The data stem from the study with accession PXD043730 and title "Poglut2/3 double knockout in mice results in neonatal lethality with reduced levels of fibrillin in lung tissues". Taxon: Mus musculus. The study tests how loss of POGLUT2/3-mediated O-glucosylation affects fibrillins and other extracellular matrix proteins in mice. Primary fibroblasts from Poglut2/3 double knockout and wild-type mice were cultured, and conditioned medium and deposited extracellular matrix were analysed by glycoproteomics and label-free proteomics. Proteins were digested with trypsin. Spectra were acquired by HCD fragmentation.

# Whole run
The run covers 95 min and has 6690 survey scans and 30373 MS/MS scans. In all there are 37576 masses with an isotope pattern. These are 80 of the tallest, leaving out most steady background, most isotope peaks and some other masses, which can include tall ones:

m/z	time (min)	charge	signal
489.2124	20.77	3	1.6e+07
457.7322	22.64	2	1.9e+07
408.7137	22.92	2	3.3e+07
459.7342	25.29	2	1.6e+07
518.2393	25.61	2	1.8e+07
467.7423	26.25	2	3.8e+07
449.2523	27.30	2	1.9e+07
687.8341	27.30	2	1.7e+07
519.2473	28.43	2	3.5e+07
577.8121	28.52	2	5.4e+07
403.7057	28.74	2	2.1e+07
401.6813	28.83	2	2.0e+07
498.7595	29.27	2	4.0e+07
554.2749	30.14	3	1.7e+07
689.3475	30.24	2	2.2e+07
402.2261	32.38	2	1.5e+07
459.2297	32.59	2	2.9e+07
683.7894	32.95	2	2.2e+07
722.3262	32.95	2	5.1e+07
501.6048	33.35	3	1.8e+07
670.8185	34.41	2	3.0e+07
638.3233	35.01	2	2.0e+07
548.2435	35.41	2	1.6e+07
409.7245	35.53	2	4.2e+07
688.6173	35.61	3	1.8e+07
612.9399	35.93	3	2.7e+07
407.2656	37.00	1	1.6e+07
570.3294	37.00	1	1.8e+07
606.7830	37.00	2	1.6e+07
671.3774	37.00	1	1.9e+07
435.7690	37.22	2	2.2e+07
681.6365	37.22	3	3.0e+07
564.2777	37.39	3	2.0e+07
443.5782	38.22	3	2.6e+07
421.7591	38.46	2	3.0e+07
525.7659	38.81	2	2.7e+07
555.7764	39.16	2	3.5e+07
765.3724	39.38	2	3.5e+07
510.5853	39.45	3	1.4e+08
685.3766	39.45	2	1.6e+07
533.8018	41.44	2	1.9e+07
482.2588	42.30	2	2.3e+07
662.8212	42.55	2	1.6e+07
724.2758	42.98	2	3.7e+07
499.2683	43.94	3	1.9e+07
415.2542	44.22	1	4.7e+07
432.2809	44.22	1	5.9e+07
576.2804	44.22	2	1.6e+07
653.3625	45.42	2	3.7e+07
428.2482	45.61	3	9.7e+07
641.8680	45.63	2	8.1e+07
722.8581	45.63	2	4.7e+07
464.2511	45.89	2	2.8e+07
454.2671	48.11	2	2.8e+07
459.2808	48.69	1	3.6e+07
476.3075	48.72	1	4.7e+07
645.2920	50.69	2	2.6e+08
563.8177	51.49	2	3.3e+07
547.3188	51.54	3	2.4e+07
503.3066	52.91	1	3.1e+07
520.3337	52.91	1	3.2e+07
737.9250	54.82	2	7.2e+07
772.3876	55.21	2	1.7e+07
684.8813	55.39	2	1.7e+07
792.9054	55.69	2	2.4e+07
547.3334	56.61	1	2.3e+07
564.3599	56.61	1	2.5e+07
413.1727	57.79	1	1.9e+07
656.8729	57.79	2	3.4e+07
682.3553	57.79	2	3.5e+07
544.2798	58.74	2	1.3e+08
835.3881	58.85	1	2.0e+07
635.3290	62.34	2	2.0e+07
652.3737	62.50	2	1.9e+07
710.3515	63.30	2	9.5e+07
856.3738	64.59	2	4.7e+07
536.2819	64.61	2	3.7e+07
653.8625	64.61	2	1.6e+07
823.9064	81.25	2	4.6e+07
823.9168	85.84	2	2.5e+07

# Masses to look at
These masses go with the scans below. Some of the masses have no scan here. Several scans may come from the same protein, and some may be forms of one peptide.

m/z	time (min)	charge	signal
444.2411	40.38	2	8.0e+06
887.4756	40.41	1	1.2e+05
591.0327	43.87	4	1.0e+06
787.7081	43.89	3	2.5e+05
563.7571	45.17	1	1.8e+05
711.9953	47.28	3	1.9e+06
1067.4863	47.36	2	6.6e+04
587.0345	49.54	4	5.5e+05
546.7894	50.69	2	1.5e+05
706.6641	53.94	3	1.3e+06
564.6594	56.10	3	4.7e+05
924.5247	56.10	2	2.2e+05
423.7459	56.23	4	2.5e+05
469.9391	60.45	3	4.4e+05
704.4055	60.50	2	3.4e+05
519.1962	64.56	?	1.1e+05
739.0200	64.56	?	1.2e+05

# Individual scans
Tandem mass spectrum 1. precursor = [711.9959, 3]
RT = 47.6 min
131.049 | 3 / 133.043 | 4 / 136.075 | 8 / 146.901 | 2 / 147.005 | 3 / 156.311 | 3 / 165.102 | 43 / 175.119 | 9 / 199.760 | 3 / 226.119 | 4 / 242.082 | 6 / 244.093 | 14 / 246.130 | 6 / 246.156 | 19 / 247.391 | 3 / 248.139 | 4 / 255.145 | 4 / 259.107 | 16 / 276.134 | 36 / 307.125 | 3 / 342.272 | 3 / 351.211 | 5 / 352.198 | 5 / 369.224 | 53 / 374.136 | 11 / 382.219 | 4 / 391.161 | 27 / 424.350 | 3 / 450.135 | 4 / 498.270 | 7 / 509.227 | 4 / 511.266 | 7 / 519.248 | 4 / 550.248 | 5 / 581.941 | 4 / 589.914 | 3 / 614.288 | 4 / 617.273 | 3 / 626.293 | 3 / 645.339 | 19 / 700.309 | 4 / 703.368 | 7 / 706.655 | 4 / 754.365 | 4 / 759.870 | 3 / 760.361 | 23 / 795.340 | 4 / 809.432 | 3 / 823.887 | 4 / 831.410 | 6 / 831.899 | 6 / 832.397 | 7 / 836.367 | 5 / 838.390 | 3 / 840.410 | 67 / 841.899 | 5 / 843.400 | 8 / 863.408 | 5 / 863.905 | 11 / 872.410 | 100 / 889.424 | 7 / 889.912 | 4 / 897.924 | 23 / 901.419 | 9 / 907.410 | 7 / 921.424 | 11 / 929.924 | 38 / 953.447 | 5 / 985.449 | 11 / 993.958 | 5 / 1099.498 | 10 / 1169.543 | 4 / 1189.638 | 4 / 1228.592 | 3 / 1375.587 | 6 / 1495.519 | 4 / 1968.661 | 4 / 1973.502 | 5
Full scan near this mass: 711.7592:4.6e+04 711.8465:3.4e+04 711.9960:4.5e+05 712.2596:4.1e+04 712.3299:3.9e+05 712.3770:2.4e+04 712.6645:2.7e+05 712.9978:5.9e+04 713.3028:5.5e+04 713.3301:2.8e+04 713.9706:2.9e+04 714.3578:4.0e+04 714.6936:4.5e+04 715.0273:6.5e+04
Rank 1: FQDPQREPTQM(ox)DFEPPR
Confidence in the match: 0.99
Source protein: Carboxypeptidase Z (Cpz, Q8R4V4)
Explained peaks: 175.119 y1; 369.224 y3; 498.270 y4; 645.339 y5; 760.361 y6; 907.410 y7; 617.273 y10++; 823.887 y13++; 872.410 y14++; 581.941 y14+++; 929.924 y15++; 993.958 y16++; 276.134 b2; 391.161 b3; 901.419 b7; 1099.498 b9; 614.288 b10++; 255.145 y2-NH3; 351.211 y3-H2O; 352.198 y3-NH3; 843.400 y7-CH4SO; 509.227 y8-H2O++; 840.410 y14-CH4SO++; 863.408 y14-H2O++; 863.905 y14-NH3++; 897.924 y15-CH4SO++; 921.424 y15-NH3++; 985.449 y16-NH3++; 259.107 b2-NH3; 374.136 b3-NH3; 754.365 b6-H2O; 248.139 a2; 226.119 internal PQ; 244.093 internal QD; 382.219 internal PQR; 511.266 internal PQRE

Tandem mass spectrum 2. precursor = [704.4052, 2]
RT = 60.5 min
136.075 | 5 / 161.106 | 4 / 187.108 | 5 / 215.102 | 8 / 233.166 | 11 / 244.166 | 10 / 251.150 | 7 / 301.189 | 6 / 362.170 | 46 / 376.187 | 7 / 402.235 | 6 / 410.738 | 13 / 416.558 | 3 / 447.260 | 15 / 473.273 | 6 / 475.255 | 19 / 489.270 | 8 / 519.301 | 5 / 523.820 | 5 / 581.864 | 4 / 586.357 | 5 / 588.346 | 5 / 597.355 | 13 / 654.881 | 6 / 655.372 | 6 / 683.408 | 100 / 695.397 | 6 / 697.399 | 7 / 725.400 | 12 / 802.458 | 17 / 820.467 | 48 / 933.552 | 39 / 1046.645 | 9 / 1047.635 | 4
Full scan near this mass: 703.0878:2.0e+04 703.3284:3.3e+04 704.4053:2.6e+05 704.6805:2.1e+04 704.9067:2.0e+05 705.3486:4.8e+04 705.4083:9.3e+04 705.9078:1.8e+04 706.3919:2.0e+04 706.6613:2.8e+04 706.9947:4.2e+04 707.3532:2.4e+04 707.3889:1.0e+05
Rank 1: VDFILHPLATGPK
Confidence in the match: 0.99
Source protein: Carboxypeptidase Z (Cpz, Q8R4V4)
Explained peaks: 244.166 y2; 301.189 y3; 402.235 y4; 473.273 y5; 586.357 y6; 683.408 y7; 820.467 y8; 410.738 y8++; 933.552 y9; 1046.645 y10; 523.820 y10++; 597.355 y11++; 215.102 b2; 362.170 b3; 475.255 b4; 588.346 b5; 725.400 b6; 802.458 y8-H2O; 187.108 a2; 447.260 a4; 697.399 a6; 695.397 precursor-H2O++; 251.150 internal LH; 376.187 internal DFI; 489.270 internal DFIL

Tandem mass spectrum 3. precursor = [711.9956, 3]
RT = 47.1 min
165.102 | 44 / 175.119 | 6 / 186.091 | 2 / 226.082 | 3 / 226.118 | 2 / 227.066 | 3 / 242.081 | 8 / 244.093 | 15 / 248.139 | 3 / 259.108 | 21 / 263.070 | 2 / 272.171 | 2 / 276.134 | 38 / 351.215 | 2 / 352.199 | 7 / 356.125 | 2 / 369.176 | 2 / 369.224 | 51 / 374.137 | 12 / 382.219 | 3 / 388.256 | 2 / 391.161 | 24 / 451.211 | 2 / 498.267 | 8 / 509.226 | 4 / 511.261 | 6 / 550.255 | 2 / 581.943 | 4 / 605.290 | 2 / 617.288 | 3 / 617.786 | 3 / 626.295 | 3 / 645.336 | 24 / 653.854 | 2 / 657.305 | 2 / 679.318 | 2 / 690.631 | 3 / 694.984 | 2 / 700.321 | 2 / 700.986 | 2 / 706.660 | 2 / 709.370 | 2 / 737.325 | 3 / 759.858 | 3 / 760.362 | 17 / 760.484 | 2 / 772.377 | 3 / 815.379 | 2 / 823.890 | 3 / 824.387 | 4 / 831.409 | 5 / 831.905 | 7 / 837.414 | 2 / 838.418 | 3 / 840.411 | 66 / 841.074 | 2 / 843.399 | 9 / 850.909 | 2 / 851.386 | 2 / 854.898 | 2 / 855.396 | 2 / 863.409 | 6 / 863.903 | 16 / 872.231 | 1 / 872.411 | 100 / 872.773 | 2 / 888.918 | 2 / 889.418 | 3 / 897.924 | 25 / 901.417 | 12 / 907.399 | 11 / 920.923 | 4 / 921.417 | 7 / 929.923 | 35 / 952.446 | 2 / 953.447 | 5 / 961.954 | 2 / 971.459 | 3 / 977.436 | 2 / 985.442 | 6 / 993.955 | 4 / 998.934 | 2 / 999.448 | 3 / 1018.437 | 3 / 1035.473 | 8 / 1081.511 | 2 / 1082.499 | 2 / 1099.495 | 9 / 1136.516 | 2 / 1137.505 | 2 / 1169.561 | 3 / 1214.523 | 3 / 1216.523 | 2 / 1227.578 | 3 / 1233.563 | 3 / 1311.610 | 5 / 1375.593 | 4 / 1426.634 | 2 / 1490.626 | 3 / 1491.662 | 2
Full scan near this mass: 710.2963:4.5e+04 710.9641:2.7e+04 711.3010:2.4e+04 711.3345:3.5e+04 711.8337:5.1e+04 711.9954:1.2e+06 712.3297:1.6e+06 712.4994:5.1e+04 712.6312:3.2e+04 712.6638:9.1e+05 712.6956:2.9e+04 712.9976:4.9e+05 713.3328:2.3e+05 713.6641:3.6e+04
Same precursor as scan 1. The peaks in common include that scan's y5, y6, y7, y13++, y14++, y14+++, y15++ and y16++.
Rank 1: FQDPQREPTQM(ox)DFEPPR
Confidence in the match: 0.99
Source protein: Carboxypeptidase Z (Cpz, Q8R4V4)
Explained peaks: 175.119 y1; 272.171 y2; 369.224 y3; 498.267 y4; 645.336 y5; 760.362 y6; 907.399 y7; 1136.516 y9; 1233.563 y10; 617.288 y10++; 759.858 y12++; 823.890 y13++; 872.411 y14++; 581.943 y14+++; 929.923 y15++; 993.955 y16++; 276.134 b2; 391.161 b3; 772.377 b6; 901.417 b7; 451.211 b7++; 1227.578 b10; 351.215 y3-H2O; 352.199 y3-NH3; 843.399 y7-CH4SO; 971.459 y8-CH4SO; 1018.437 y8-NH3; 509.226 y8-H2O++; 1169.561 y10-CH4SO; 1216.523 y10-NH3; 815.379 y13-NH3++; 840.411 y14-CH4SO++; 863.409 y14-H2O++; 863.903 y14-NH3++; 897.924 y15-CH4SO++; 920.923 y15-H2O++; 921.417 y15-NH3++; 961.954 y16-CH4SO++; 985.442 y16-NH3++; 259.108 b2-NH3; 374.137 b3-NH3; 1081.511 b9-H2O; 1082.499 b9-NH3; 605.290 b10-H2O++; 248.139 a2; 226.118 internal PQ; 244.093 internal QD; 263.070 internal M(ox)D; 382.219 internal PQR; 511.261 internal PQRE; 617.786 y10++ isotope; 824.387 y13++ isotope

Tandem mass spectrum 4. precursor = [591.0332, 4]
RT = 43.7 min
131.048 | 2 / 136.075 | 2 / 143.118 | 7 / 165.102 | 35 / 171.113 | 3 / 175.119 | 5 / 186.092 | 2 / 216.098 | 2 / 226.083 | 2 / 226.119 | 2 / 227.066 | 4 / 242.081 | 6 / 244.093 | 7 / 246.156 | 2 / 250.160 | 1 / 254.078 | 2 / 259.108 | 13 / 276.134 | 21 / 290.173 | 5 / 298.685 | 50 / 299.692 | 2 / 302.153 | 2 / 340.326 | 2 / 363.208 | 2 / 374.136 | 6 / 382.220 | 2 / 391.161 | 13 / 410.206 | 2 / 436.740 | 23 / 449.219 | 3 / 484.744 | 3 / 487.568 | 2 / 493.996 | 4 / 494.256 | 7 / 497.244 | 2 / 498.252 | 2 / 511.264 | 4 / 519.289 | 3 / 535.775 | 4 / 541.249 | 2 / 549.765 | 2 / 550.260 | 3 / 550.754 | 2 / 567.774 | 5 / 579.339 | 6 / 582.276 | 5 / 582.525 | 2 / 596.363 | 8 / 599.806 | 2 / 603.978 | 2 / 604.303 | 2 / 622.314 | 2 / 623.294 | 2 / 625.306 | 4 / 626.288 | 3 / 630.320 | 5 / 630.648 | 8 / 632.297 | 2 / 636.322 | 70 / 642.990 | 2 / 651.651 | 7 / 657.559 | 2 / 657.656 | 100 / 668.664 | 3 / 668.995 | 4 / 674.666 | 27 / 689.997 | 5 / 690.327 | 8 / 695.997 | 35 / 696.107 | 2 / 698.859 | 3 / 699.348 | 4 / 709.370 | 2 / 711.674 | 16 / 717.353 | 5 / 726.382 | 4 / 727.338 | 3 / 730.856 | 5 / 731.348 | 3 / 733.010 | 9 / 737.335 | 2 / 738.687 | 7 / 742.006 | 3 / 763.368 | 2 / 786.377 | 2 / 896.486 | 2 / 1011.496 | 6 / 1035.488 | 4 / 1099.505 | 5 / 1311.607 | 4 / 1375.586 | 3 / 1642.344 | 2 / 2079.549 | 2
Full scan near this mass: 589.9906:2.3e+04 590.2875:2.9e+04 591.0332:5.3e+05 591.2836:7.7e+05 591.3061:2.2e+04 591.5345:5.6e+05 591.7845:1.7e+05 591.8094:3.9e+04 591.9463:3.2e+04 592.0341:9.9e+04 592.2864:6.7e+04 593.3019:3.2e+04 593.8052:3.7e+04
Against scan 1, the neutral mass is about 227.14 Da heavier. Shared peaks include scan 1's b2, b3, b9 and y1. Moved by the same mass, divided by the ion's charge: scan 1's y3 to 596.363 (y5 here), y10++ to 730.856 (y12++ here), y14+++ to 657.656 (y16+++ here).
Rank 1: FQDPQREPTQM(ox)DFEPPRAR
Confidence in the match: 0.99
Source protein: Carboxypeptidase Z (Cpz, Q8R4V4)
Explained peaks: 175.119 y1; 246.156 y2; 250.160 y4++; 596.363 y5; 298.685 y5++; 363.208 y6++; 436.740 y7++; 494.256 y8++; 567.774 y9++; 730.856 y12++; 487.568 y12+++; 625.306 y15+++; 657.656 y16+++; 695.997 y17+++; 738.687 y18+++; 276.134 b2; 391.161 b3; 1099.505 b9; 550.260 b9++; 579.339 y5-NH3; 290.173 y5-NH3++; 535.775 y9-CH4SO++; 623.294 y10-NH3++; 786.377 y13-H2O++; 259.108 b2-NH3; 374.136 b3-NH3; 541.249 b9-H2O++; 216.098 internal QD-CO; 226.119 internal PQ; 244.093 internal QD; 382.220 internal PQR; 497.244 internal DPQR; 511.264 internal PQRE

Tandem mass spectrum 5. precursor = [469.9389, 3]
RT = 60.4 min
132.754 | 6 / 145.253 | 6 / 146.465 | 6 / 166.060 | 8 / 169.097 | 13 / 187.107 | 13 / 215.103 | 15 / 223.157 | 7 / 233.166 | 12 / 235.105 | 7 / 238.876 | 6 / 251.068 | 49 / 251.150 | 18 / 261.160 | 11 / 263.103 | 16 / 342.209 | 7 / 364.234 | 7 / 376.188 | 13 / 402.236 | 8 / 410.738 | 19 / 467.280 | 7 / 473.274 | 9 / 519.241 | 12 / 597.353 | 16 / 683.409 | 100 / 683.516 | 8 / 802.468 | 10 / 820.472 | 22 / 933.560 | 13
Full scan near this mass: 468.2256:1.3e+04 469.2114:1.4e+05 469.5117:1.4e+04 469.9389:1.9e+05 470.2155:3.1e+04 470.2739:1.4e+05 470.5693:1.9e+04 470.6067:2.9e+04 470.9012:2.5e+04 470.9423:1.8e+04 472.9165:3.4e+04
Same neutral mass as scan 2, at another charge and at about the same time. The peaks in common include that scan's b2, y4, y5, y7, y8, y8++, y9 and y11++.
Rank 1: VDFILHPLATGPK
Confidence in the match: 0.99
Source protein: Carboxypeptidase Z (Cpz, Q8R4V4)
Explained peaks: 402.236 y4; 473.274 y5; 683.409 y7; 342.209 y7++; 820.472 y8; 410.738 y8++; 933.560 y9; 467.280 y9++; 597.353 y11++; 215.103 b2; 802.468 y8-H2O; 187.107 a2; 223.157 internal LH-CO; 233.166 internal FI-CO; 251.150 internal LH; 261.160 internal FI; 263.103 internal DF; 364.234 internal ILH; 376.188 internal DFI

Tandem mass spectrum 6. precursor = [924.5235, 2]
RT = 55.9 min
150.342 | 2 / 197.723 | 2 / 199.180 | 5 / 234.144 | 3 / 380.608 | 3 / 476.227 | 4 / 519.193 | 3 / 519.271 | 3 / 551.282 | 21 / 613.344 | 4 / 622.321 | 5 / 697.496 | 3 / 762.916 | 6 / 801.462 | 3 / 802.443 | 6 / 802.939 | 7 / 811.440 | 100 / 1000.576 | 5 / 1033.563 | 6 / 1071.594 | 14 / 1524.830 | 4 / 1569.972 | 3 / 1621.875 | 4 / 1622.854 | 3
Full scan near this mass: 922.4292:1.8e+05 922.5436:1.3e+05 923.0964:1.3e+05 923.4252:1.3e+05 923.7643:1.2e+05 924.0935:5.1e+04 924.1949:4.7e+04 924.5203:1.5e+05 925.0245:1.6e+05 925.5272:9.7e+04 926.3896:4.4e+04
Rank 1: LLPPGSHIVIAQAPGYSK
Confidence in the match: 0.90
Source protein: Carboxypeptidase Z (Cpz, Q8R4V4)
Explained peaks: 234.144 y2; 551.282 y5; 622.321 y6; 1033.563 y10; 1524.830 y15; 762.916 y15++; 1621.875 y16; 811.440 y16++; 802.443 y16-H2O++; 802.939 y16-NH3++; 199.180 a2; 476.227 internal PPGSH

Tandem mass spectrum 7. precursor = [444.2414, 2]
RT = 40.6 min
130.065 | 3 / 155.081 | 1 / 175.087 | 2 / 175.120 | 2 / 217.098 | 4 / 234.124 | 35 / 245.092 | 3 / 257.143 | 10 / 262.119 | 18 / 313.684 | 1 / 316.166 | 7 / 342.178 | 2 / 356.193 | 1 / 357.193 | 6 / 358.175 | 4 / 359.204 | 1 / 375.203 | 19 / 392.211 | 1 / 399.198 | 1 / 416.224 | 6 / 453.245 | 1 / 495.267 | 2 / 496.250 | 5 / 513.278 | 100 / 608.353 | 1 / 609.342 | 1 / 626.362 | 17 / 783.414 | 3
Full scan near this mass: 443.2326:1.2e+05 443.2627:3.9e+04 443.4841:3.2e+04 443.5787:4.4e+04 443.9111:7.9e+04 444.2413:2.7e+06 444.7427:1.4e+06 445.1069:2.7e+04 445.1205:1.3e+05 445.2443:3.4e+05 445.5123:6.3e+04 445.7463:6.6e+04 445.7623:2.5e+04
Rank 1: NFLPGPSR
Confidence in the match: 0.99
Source protein: Carboxypeptidase Z (Cpz, Q8R4V4)
Explained peaks: 175.120 y1; 359.204 y3; 416.224 y4; 513.278 y5; 257.143 y5++; 626.362 y6; 313.684 y6++; 262.119 b2; 375.203 b3; 342.178 y3-NH3; 399.198 y4-NH3; 495.267 y5-H2O; 496.250 y5-NH3; 608.353 y6-H2O; 609.342 y6-NH3; 245.092 b2-NH3; 357.193 b3-H2O; 358.175 b3-NH3; 234.124 a2; 155.081 internal PG

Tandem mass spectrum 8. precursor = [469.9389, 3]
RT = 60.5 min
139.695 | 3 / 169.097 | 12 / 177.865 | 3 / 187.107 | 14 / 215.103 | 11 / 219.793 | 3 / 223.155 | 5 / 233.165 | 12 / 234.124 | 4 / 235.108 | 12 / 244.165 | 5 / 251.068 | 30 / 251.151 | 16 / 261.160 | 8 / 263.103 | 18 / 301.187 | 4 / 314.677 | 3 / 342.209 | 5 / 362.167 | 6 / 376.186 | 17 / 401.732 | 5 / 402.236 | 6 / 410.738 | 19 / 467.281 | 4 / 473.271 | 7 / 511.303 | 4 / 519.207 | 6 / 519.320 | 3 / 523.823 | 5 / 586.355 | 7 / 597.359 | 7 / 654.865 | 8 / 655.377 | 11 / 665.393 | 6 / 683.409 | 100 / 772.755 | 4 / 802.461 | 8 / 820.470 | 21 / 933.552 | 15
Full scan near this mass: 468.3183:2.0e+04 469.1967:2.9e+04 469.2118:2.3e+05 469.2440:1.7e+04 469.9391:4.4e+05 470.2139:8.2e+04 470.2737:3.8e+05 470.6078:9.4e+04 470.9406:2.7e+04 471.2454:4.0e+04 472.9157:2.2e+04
Same precursor as scan 5 and at about the same time. Shared peaks include that scan's y5, y7, y7++, y8, y8++, y9, y9++ and y11++.
Rank 1: VDFILHPLATGPK
Confidence in the match: 0.99
Source protein: Carboxypeptidase Z (Cpz, Q8R4V4)
Explained peaks: 244.165 y2; 301.187 y3; 402.236 y4; 473.271 y5; 586.355 y6; 683.409 y7; 342.209 y7++; 820.470 y8; 410.738 y8++; 933.552 y9; 467.281 y9++; 523.823 y10++; 597.359 y11++; 654.865 y12++; 215.103 b2; 362.167 b3; 665.393 y7-H2O; 802.461 y8-H2O; 401.732 y8-H2O++; 187.107 a2; 223.155 internal LH-CO; 233.165 internal FI-CO; 235.108 internal DF-CO; 251.151 internal LH; 261.160 internal FI; 263.103 internal DF; 376.186 internal DFI; 511.303 internal FILH

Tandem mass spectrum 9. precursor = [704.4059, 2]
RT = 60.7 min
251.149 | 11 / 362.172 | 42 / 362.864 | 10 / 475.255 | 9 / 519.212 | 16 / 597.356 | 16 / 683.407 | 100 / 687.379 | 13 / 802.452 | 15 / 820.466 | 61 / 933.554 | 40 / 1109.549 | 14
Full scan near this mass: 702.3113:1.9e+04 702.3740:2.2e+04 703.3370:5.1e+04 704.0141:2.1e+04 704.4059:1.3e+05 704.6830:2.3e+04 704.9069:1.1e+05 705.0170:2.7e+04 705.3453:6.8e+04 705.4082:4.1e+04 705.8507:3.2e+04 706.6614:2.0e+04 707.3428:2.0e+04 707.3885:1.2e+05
The same precursor as scan 2 and at about the same time. The peaks in common include that scan's b3, b4, y7, y8, y9 and y11++.
Rank 1: VDFILHPLATGPK
Confidence in the match: 0.90
Source protein: Carboxypeptidase Z (Cpz, Q8R4V4)
Explained peaks: 683.407 y7; 820.466 y8; 933.554 y9; 597.356 y11++; 362.172 b3; 475.255 b4; 802.452 y8-H2O; 251.149 internal LH

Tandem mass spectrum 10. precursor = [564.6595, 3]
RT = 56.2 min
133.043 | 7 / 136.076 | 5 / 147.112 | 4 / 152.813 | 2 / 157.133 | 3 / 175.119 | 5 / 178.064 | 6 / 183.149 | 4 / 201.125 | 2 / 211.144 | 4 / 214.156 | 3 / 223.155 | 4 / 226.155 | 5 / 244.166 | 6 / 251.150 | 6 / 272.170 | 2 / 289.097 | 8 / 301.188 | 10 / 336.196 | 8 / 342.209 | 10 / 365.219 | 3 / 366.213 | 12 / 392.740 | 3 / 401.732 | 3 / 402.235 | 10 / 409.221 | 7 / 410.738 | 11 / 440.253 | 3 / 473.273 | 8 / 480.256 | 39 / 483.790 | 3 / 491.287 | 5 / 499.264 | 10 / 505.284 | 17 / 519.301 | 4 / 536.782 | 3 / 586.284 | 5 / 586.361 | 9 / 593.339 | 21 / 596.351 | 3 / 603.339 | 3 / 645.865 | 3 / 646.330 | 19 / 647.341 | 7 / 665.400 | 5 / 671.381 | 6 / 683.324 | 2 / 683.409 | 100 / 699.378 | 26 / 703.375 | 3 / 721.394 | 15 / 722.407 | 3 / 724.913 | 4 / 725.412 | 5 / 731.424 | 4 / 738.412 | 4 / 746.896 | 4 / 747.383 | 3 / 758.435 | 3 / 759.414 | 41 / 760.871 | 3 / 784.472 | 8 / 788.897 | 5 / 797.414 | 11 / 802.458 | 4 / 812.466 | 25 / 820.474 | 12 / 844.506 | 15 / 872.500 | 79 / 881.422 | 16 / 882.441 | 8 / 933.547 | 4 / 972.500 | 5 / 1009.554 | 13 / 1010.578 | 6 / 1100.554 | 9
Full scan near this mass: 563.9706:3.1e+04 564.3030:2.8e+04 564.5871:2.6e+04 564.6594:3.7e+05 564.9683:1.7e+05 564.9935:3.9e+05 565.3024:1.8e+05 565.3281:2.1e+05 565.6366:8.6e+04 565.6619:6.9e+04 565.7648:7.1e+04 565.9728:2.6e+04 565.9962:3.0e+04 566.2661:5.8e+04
Relative to scan 9, this peptide measures about 284.16 Da heavier. The peaks in common include scan 9's y7, y8 and y9. Moved by the same mass: scan 9's b3 to 646.330 (b6 here), b4 to 759.414 (b7 here).
Rank 1: AGRVDFILHPLATGPK
Confidence in the match: 0.99
Source protein: Carboxypeptidase Z (Cpz, Q8R4V4)
Explained peaks: 147.112 y1; 244.166 y2; 301.188 y3; 402.235 y4; 473.273 y5; 586.361 y6; 683.409 y7; 342.209 y7++; 820.474 y8; 410.738 y8++; 933.547 y9; 499.264 b5; 646.330 b6; 759.414 b7; 872.500 b8; 1009.554 b9; 505.284 b9++; 645.865 b12++; 724.913 b14++; 226.155 y2-H2O; 665.400 y7-H2O; 802.458 y8-H2O; 401.732 y8-H2O++; 731.424 a7; 844.506 a8; 183.149 internal PL-CO; 211.144 internal PL; 223.155 internal LH-CO; 251.150 internal LH; 440.253 internal PLATG; 725.412 b14++ isotope

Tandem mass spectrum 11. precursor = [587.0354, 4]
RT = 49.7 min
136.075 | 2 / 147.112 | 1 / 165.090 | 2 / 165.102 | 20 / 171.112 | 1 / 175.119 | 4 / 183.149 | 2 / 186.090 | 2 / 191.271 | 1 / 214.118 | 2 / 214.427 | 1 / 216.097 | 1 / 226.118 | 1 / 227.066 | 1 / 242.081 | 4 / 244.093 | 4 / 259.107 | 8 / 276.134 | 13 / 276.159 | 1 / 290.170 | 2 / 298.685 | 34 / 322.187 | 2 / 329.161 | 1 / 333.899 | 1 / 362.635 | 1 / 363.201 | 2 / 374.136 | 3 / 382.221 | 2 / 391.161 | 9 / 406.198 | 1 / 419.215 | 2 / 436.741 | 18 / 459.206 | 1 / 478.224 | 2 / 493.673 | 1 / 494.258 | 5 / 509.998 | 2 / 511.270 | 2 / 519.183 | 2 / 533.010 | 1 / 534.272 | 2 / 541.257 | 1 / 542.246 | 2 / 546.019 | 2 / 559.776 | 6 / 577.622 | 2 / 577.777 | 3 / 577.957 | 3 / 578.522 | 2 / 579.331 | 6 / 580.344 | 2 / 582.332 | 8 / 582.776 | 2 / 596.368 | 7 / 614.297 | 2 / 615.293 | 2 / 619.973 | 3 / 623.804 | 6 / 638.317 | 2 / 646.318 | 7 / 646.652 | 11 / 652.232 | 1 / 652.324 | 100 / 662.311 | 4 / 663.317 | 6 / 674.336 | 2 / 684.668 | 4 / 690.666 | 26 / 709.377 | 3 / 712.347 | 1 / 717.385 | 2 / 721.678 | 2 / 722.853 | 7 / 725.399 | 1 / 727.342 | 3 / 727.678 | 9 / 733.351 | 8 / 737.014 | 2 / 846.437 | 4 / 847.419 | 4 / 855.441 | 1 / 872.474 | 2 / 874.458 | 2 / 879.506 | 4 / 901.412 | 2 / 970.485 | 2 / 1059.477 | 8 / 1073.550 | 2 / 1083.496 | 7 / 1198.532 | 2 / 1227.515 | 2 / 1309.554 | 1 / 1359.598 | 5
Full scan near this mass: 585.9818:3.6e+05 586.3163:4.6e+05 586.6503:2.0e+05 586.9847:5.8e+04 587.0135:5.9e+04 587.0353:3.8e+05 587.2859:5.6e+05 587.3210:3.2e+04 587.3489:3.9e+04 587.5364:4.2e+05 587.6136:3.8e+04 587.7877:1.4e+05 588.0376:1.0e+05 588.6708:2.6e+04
Relative to scan 4, the neutral mass is about 15.99 Da lighter. Recurring here: that scan's b2, b3, y1, y5, y5++, y7++ and y8++. Moved by the same mass, divided by the ion's charge: that scan's y9++ to 559.776, y12++ to 722.853, y15+++ to 619.973, y16+++ to 652.324, y17+++ to 690.666.
Rank 1: FQDPQREPTQMDFEPPRAR
Confidence in the match: 0.99
Source protein: Carboxypeptidase Z (Cpz, Q8R4V4)
Explained peaks: 175.119 y1; 596.368 y5; 298.685 y5++; 725.399 y6; 872.474 y7; 436.741 y7++; 494.258 y8++; 559.776 y9++; 623.804 y10++; 722.853 y12++; 619.973 y15+++; 652.324 y16+++; 690.666 y17+++; 733.351 y18+++; 276.134 b2; 391.161 b3; 901.412 b7; 614.297 b10++; 579.331 y5-NH3; 290.170 y5-NH3++; 855.441 y7-NH3; 615.293 y10-NH3++; 259.107 b2-NH3; 374.136 b3-NH3; 541.257 b9-H2O++; 582.776 precursor-NH3++++; 216.097 internal QD-CO; 226.118 internal PQ; 244.093 internal QD; 382.221 internal PQR

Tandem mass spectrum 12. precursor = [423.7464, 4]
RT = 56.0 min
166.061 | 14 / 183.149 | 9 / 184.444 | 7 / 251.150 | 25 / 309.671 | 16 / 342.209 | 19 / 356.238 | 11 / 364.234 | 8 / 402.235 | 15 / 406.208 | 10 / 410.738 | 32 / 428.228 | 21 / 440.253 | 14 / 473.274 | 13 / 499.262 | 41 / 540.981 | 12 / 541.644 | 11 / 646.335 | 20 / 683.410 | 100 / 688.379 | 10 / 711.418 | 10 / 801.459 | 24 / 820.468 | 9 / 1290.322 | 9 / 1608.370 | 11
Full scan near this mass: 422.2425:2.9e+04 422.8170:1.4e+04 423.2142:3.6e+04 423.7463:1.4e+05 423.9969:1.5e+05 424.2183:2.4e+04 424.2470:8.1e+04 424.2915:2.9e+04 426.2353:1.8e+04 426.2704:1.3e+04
The same neutral mass as scan 10, at another charge and at about the same time. The peaks in common include that scan's b5, b6, y4, y5, y7, y7++, y8 and y8++.
Rank 1: AGRVDFILHPLATGPK
Confidence in the match: 0.90
Source protein: Carboxypeptidase Z (Cpz, Q8R4V4)
Explained peaks: 402.235 y4; 473.274 y5; 683.410 y7; 342.209 y7++; 820.468 y8; 410.738 y8++; 540.981 y15+++; 499.262 b5; 646.335 b6; 251.150 internal LH; 364.234 internal ILH; 428.228 internal GRVD; 440.253 internal PLATG

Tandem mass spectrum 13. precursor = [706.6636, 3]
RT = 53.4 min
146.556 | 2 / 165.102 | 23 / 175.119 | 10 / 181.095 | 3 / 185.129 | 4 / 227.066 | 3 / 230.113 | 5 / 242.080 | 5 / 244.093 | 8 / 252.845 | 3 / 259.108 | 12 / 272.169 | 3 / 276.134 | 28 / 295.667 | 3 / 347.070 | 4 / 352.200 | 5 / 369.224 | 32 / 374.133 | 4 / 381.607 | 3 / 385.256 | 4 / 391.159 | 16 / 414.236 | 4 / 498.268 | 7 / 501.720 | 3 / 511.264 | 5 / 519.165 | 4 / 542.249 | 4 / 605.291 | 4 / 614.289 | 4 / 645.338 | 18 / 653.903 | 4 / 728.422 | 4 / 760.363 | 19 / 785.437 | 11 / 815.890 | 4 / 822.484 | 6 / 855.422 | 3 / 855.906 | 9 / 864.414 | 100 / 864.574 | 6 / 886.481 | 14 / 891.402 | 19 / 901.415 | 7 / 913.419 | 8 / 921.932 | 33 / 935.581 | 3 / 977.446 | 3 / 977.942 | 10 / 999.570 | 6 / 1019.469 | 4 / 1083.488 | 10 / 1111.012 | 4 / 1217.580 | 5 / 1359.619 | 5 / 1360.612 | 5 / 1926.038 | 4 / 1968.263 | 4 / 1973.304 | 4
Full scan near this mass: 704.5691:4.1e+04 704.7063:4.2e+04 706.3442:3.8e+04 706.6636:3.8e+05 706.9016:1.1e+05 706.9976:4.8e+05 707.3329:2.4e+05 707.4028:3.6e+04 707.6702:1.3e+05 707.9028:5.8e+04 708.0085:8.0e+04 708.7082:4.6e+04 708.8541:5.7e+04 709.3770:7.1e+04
Against scan 3, this peptide measures about 16.00 Da lighter. The peaks in common include scan 3's b3, b7, y1, y2, y3, y4, y5 and y6. Moved by the same mass, divided by the ion's charge: scan 3's y7 to 891.402, y10 to 1217.580, y13++ to 815.890, y14++ to 864.414, y15++ to 921.932.
Rank 1: FQDPQREPTQMDFEPPR
Confidence in the match: 0.99
Source protein: Carboxypeptidase Z (Cpz, Q8R4V4)
Explained peaks: 175.119 y1; 272.169 y2; 369.224 y3; 498.268 y4; 645.338 y5; 760.363 y6; 891.402 y7; 1019.469 y8; 1217.580 y10; 815.890 y13++; 864.414 y14++; 921.932 y15++; 276.134 b2; 391.159 b3; 901.415 b7; 614.289 b10++; 352.200 y3-NH3; 501.720 y8-NH3++; 855.422 y14-H2O++; 855.906 y14-NH3++; 913.419 y15-NH3++; 977.446 y16-NH3++; 259.108 b2-NH3; 374.133 b3-NH3; 605.291 b10-H2O++; 230.113 internal TQ; 244.093 internal QD; 511.264 internal PQRE

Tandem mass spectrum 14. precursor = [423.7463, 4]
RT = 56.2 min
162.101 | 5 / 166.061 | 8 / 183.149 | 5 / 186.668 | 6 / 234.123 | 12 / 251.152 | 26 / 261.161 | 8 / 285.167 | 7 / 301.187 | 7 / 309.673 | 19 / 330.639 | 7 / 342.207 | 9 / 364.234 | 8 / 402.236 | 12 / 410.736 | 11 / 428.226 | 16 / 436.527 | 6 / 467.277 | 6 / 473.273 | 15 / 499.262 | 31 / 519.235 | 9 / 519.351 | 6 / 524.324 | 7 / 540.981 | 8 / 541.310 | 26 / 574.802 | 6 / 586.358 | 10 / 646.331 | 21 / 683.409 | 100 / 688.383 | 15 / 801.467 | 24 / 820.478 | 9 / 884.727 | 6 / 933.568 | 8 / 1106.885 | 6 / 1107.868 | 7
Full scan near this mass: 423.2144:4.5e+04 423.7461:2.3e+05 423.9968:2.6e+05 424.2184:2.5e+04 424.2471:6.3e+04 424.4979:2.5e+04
The same precursor as scan 12 and at about the same time. The peaks in common include that scan's b6, y4, y5, y7, y7++, y8, y8++ and y15+++.
Rank 1: AGRVDFILHPLATGPK
Confidence in the match: 0.99
Source protein: Carboxypeptidase Z (Cpz, Q8R4V4)
Explained peaks: 301.187 y3; 402.236 y4; 473.273 y5; 586.358 y6; 683.409 y7; 342.207 y7++; 820.478 y8; 410.736 y8++; 467.277 y9++; 540.981 y15+++; 285.167 b3; 499.262 b5; 646.331 b6; 251.152 internal LH; 261.161 internal FI; 364.234 internal ILH; 428.226 internal GRVD

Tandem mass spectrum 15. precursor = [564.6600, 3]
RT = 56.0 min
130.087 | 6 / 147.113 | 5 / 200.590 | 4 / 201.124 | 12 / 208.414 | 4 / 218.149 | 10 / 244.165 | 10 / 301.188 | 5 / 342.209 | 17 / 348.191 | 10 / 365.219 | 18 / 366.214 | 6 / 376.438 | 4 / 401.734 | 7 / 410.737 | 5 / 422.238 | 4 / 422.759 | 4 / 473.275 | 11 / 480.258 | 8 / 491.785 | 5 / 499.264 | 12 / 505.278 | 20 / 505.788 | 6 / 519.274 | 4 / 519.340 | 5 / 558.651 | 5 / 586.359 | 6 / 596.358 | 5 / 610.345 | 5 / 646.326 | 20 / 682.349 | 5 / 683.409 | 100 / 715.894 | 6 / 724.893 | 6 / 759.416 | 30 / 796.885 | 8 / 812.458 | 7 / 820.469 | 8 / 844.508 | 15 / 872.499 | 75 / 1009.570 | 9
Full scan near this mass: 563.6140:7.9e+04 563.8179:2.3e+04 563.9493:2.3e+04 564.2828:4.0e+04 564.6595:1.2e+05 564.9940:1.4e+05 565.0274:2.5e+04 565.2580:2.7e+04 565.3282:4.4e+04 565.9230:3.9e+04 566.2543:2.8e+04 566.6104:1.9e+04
The same precursor as scan 10 and at about the same time. Recurring here: that scan's y2, y3, y5, y6, y7, y7++, y8 and y8++.
Rank 1: AGRVDFILHPLATGPK
Confidence in the match: 0.99
Source protein: Carboxypeptidase Z (Cpz, Q8R4V4)
Explained peaks: 147.113 y1; 244.165 y2; 301.188 y3; 473.275 y5; 586.359 y6; 683.409 y7; 342.209 y7++; 820.469 y8; 410.737 y8++; 499.264 b5; 646.326 b6; 759.416 b7; 872.499 b8; 1009.570 b9; 505.278 b9++; 610.345 b11++; 130.087 y1-NH3; 401.734 y8-H2O++; 715.894 b14-H2O++; 844.508 a8; 558.651 precursor-H2O+++

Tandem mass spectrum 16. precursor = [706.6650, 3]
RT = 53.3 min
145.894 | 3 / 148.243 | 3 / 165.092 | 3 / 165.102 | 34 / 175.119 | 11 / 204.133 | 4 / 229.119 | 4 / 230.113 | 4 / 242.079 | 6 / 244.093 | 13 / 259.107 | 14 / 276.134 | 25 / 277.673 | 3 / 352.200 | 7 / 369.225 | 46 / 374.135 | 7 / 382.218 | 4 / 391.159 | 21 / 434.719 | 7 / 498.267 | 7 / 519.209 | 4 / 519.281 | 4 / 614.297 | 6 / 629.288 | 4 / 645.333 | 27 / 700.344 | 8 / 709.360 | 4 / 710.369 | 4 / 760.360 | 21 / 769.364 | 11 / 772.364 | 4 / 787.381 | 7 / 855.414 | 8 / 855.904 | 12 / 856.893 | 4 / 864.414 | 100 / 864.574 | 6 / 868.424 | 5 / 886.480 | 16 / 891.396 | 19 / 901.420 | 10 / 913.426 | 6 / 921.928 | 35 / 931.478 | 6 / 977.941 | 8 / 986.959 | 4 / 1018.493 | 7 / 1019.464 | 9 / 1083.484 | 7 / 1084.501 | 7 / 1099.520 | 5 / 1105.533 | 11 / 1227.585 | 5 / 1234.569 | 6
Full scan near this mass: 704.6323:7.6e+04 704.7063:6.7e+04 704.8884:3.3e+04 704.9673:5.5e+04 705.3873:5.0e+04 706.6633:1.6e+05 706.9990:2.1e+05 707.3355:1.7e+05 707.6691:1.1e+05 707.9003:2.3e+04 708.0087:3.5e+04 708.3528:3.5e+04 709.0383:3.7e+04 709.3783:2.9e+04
Same precursor as scan 13 and at about the same time. Recurring here: scan 13's y3, y4, y5, y6, y7, y8, y14++ and y15++.
Rank 1: FQDPQREPTQMDFEPPR
Confidence in the match: 0.99
Source protein: Carboxypeptidase Z (Cpz, Q8R4V4)
Explained peaks: 175.119 y1; 369.225 y3; 498.267 y4; 645.333 y5; 760.360 y6; 891.396 y7; 1019.464 y8; 864.414 y14++; 921.928 y15++; 276.134 b2; 391.159 b3; 772.364 b6; 901.420 b7; 1099.520 b9; 1227.585 b10; 614.297 b10++; 352.200 y3-NH3; 855.414 y14-H2O++; 855.904 y14-NH3++; 913.426 y15-NH3++; 259.107 b2-NH3; 374.135 b3-NH3; 230.113 internal TQ; 244.093 internal QD; 382.218 internal PQR; 709.360 internal PQREPT
Likely interfering peptide: HTFSGVASVESSSGEAFHVGK, charge 3, m/z 707.34; its peaks: 204.133 y2; 700.344 b7; 1018.493 y10; 1105.533 y11; 1234.569 y12

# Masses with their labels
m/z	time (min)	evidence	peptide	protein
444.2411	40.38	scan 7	NFLPGPSR	Cpz
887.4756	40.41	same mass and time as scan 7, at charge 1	NFLPGPSR	Cpz
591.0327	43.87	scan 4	FQDPQREPTQM(ox)DFEPPRAR	Cpz
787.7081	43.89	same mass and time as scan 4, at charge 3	FQDPQREPTQM(ox)DFEPPRAR	Cpz
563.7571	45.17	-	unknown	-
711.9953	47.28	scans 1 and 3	FQDPQREPTQM(ox)DFEPPR	Cpz
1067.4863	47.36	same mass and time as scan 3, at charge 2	FQDPQREPTQM(ox)DFEPPR	Cpz
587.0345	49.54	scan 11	FQDPQREPTQMDFEPPRAR	Cpz
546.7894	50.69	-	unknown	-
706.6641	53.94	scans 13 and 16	FQDPQREPTQMDFEPPR	Cpz
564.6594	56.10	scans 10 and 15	AGRVDFILHPLATGPK	Cpz
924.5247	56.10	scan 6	LLPPGSHIVIAQAPGYSK	Cpz
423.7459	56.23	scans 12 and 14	AGRVDFILHPLATGPK	Cpz
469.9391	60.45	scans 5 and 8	VDFILHPLATGPK	Cpz
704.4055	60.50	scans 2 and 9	VDFILHPLATGPK	Cpz
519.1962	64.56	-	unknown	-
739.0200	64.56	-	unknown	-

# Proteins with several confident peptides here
- Scans 1, 2, 3, 4, 5, 6, 7, 8, 9, 10, 11, 12, 13, 14, 15 and 16: 6 peptides of Carboxypeptidase Z (Cpz, Q8R4V4). These scans cover residues 548-565, 579-602 and 607-625 of its 654 residues.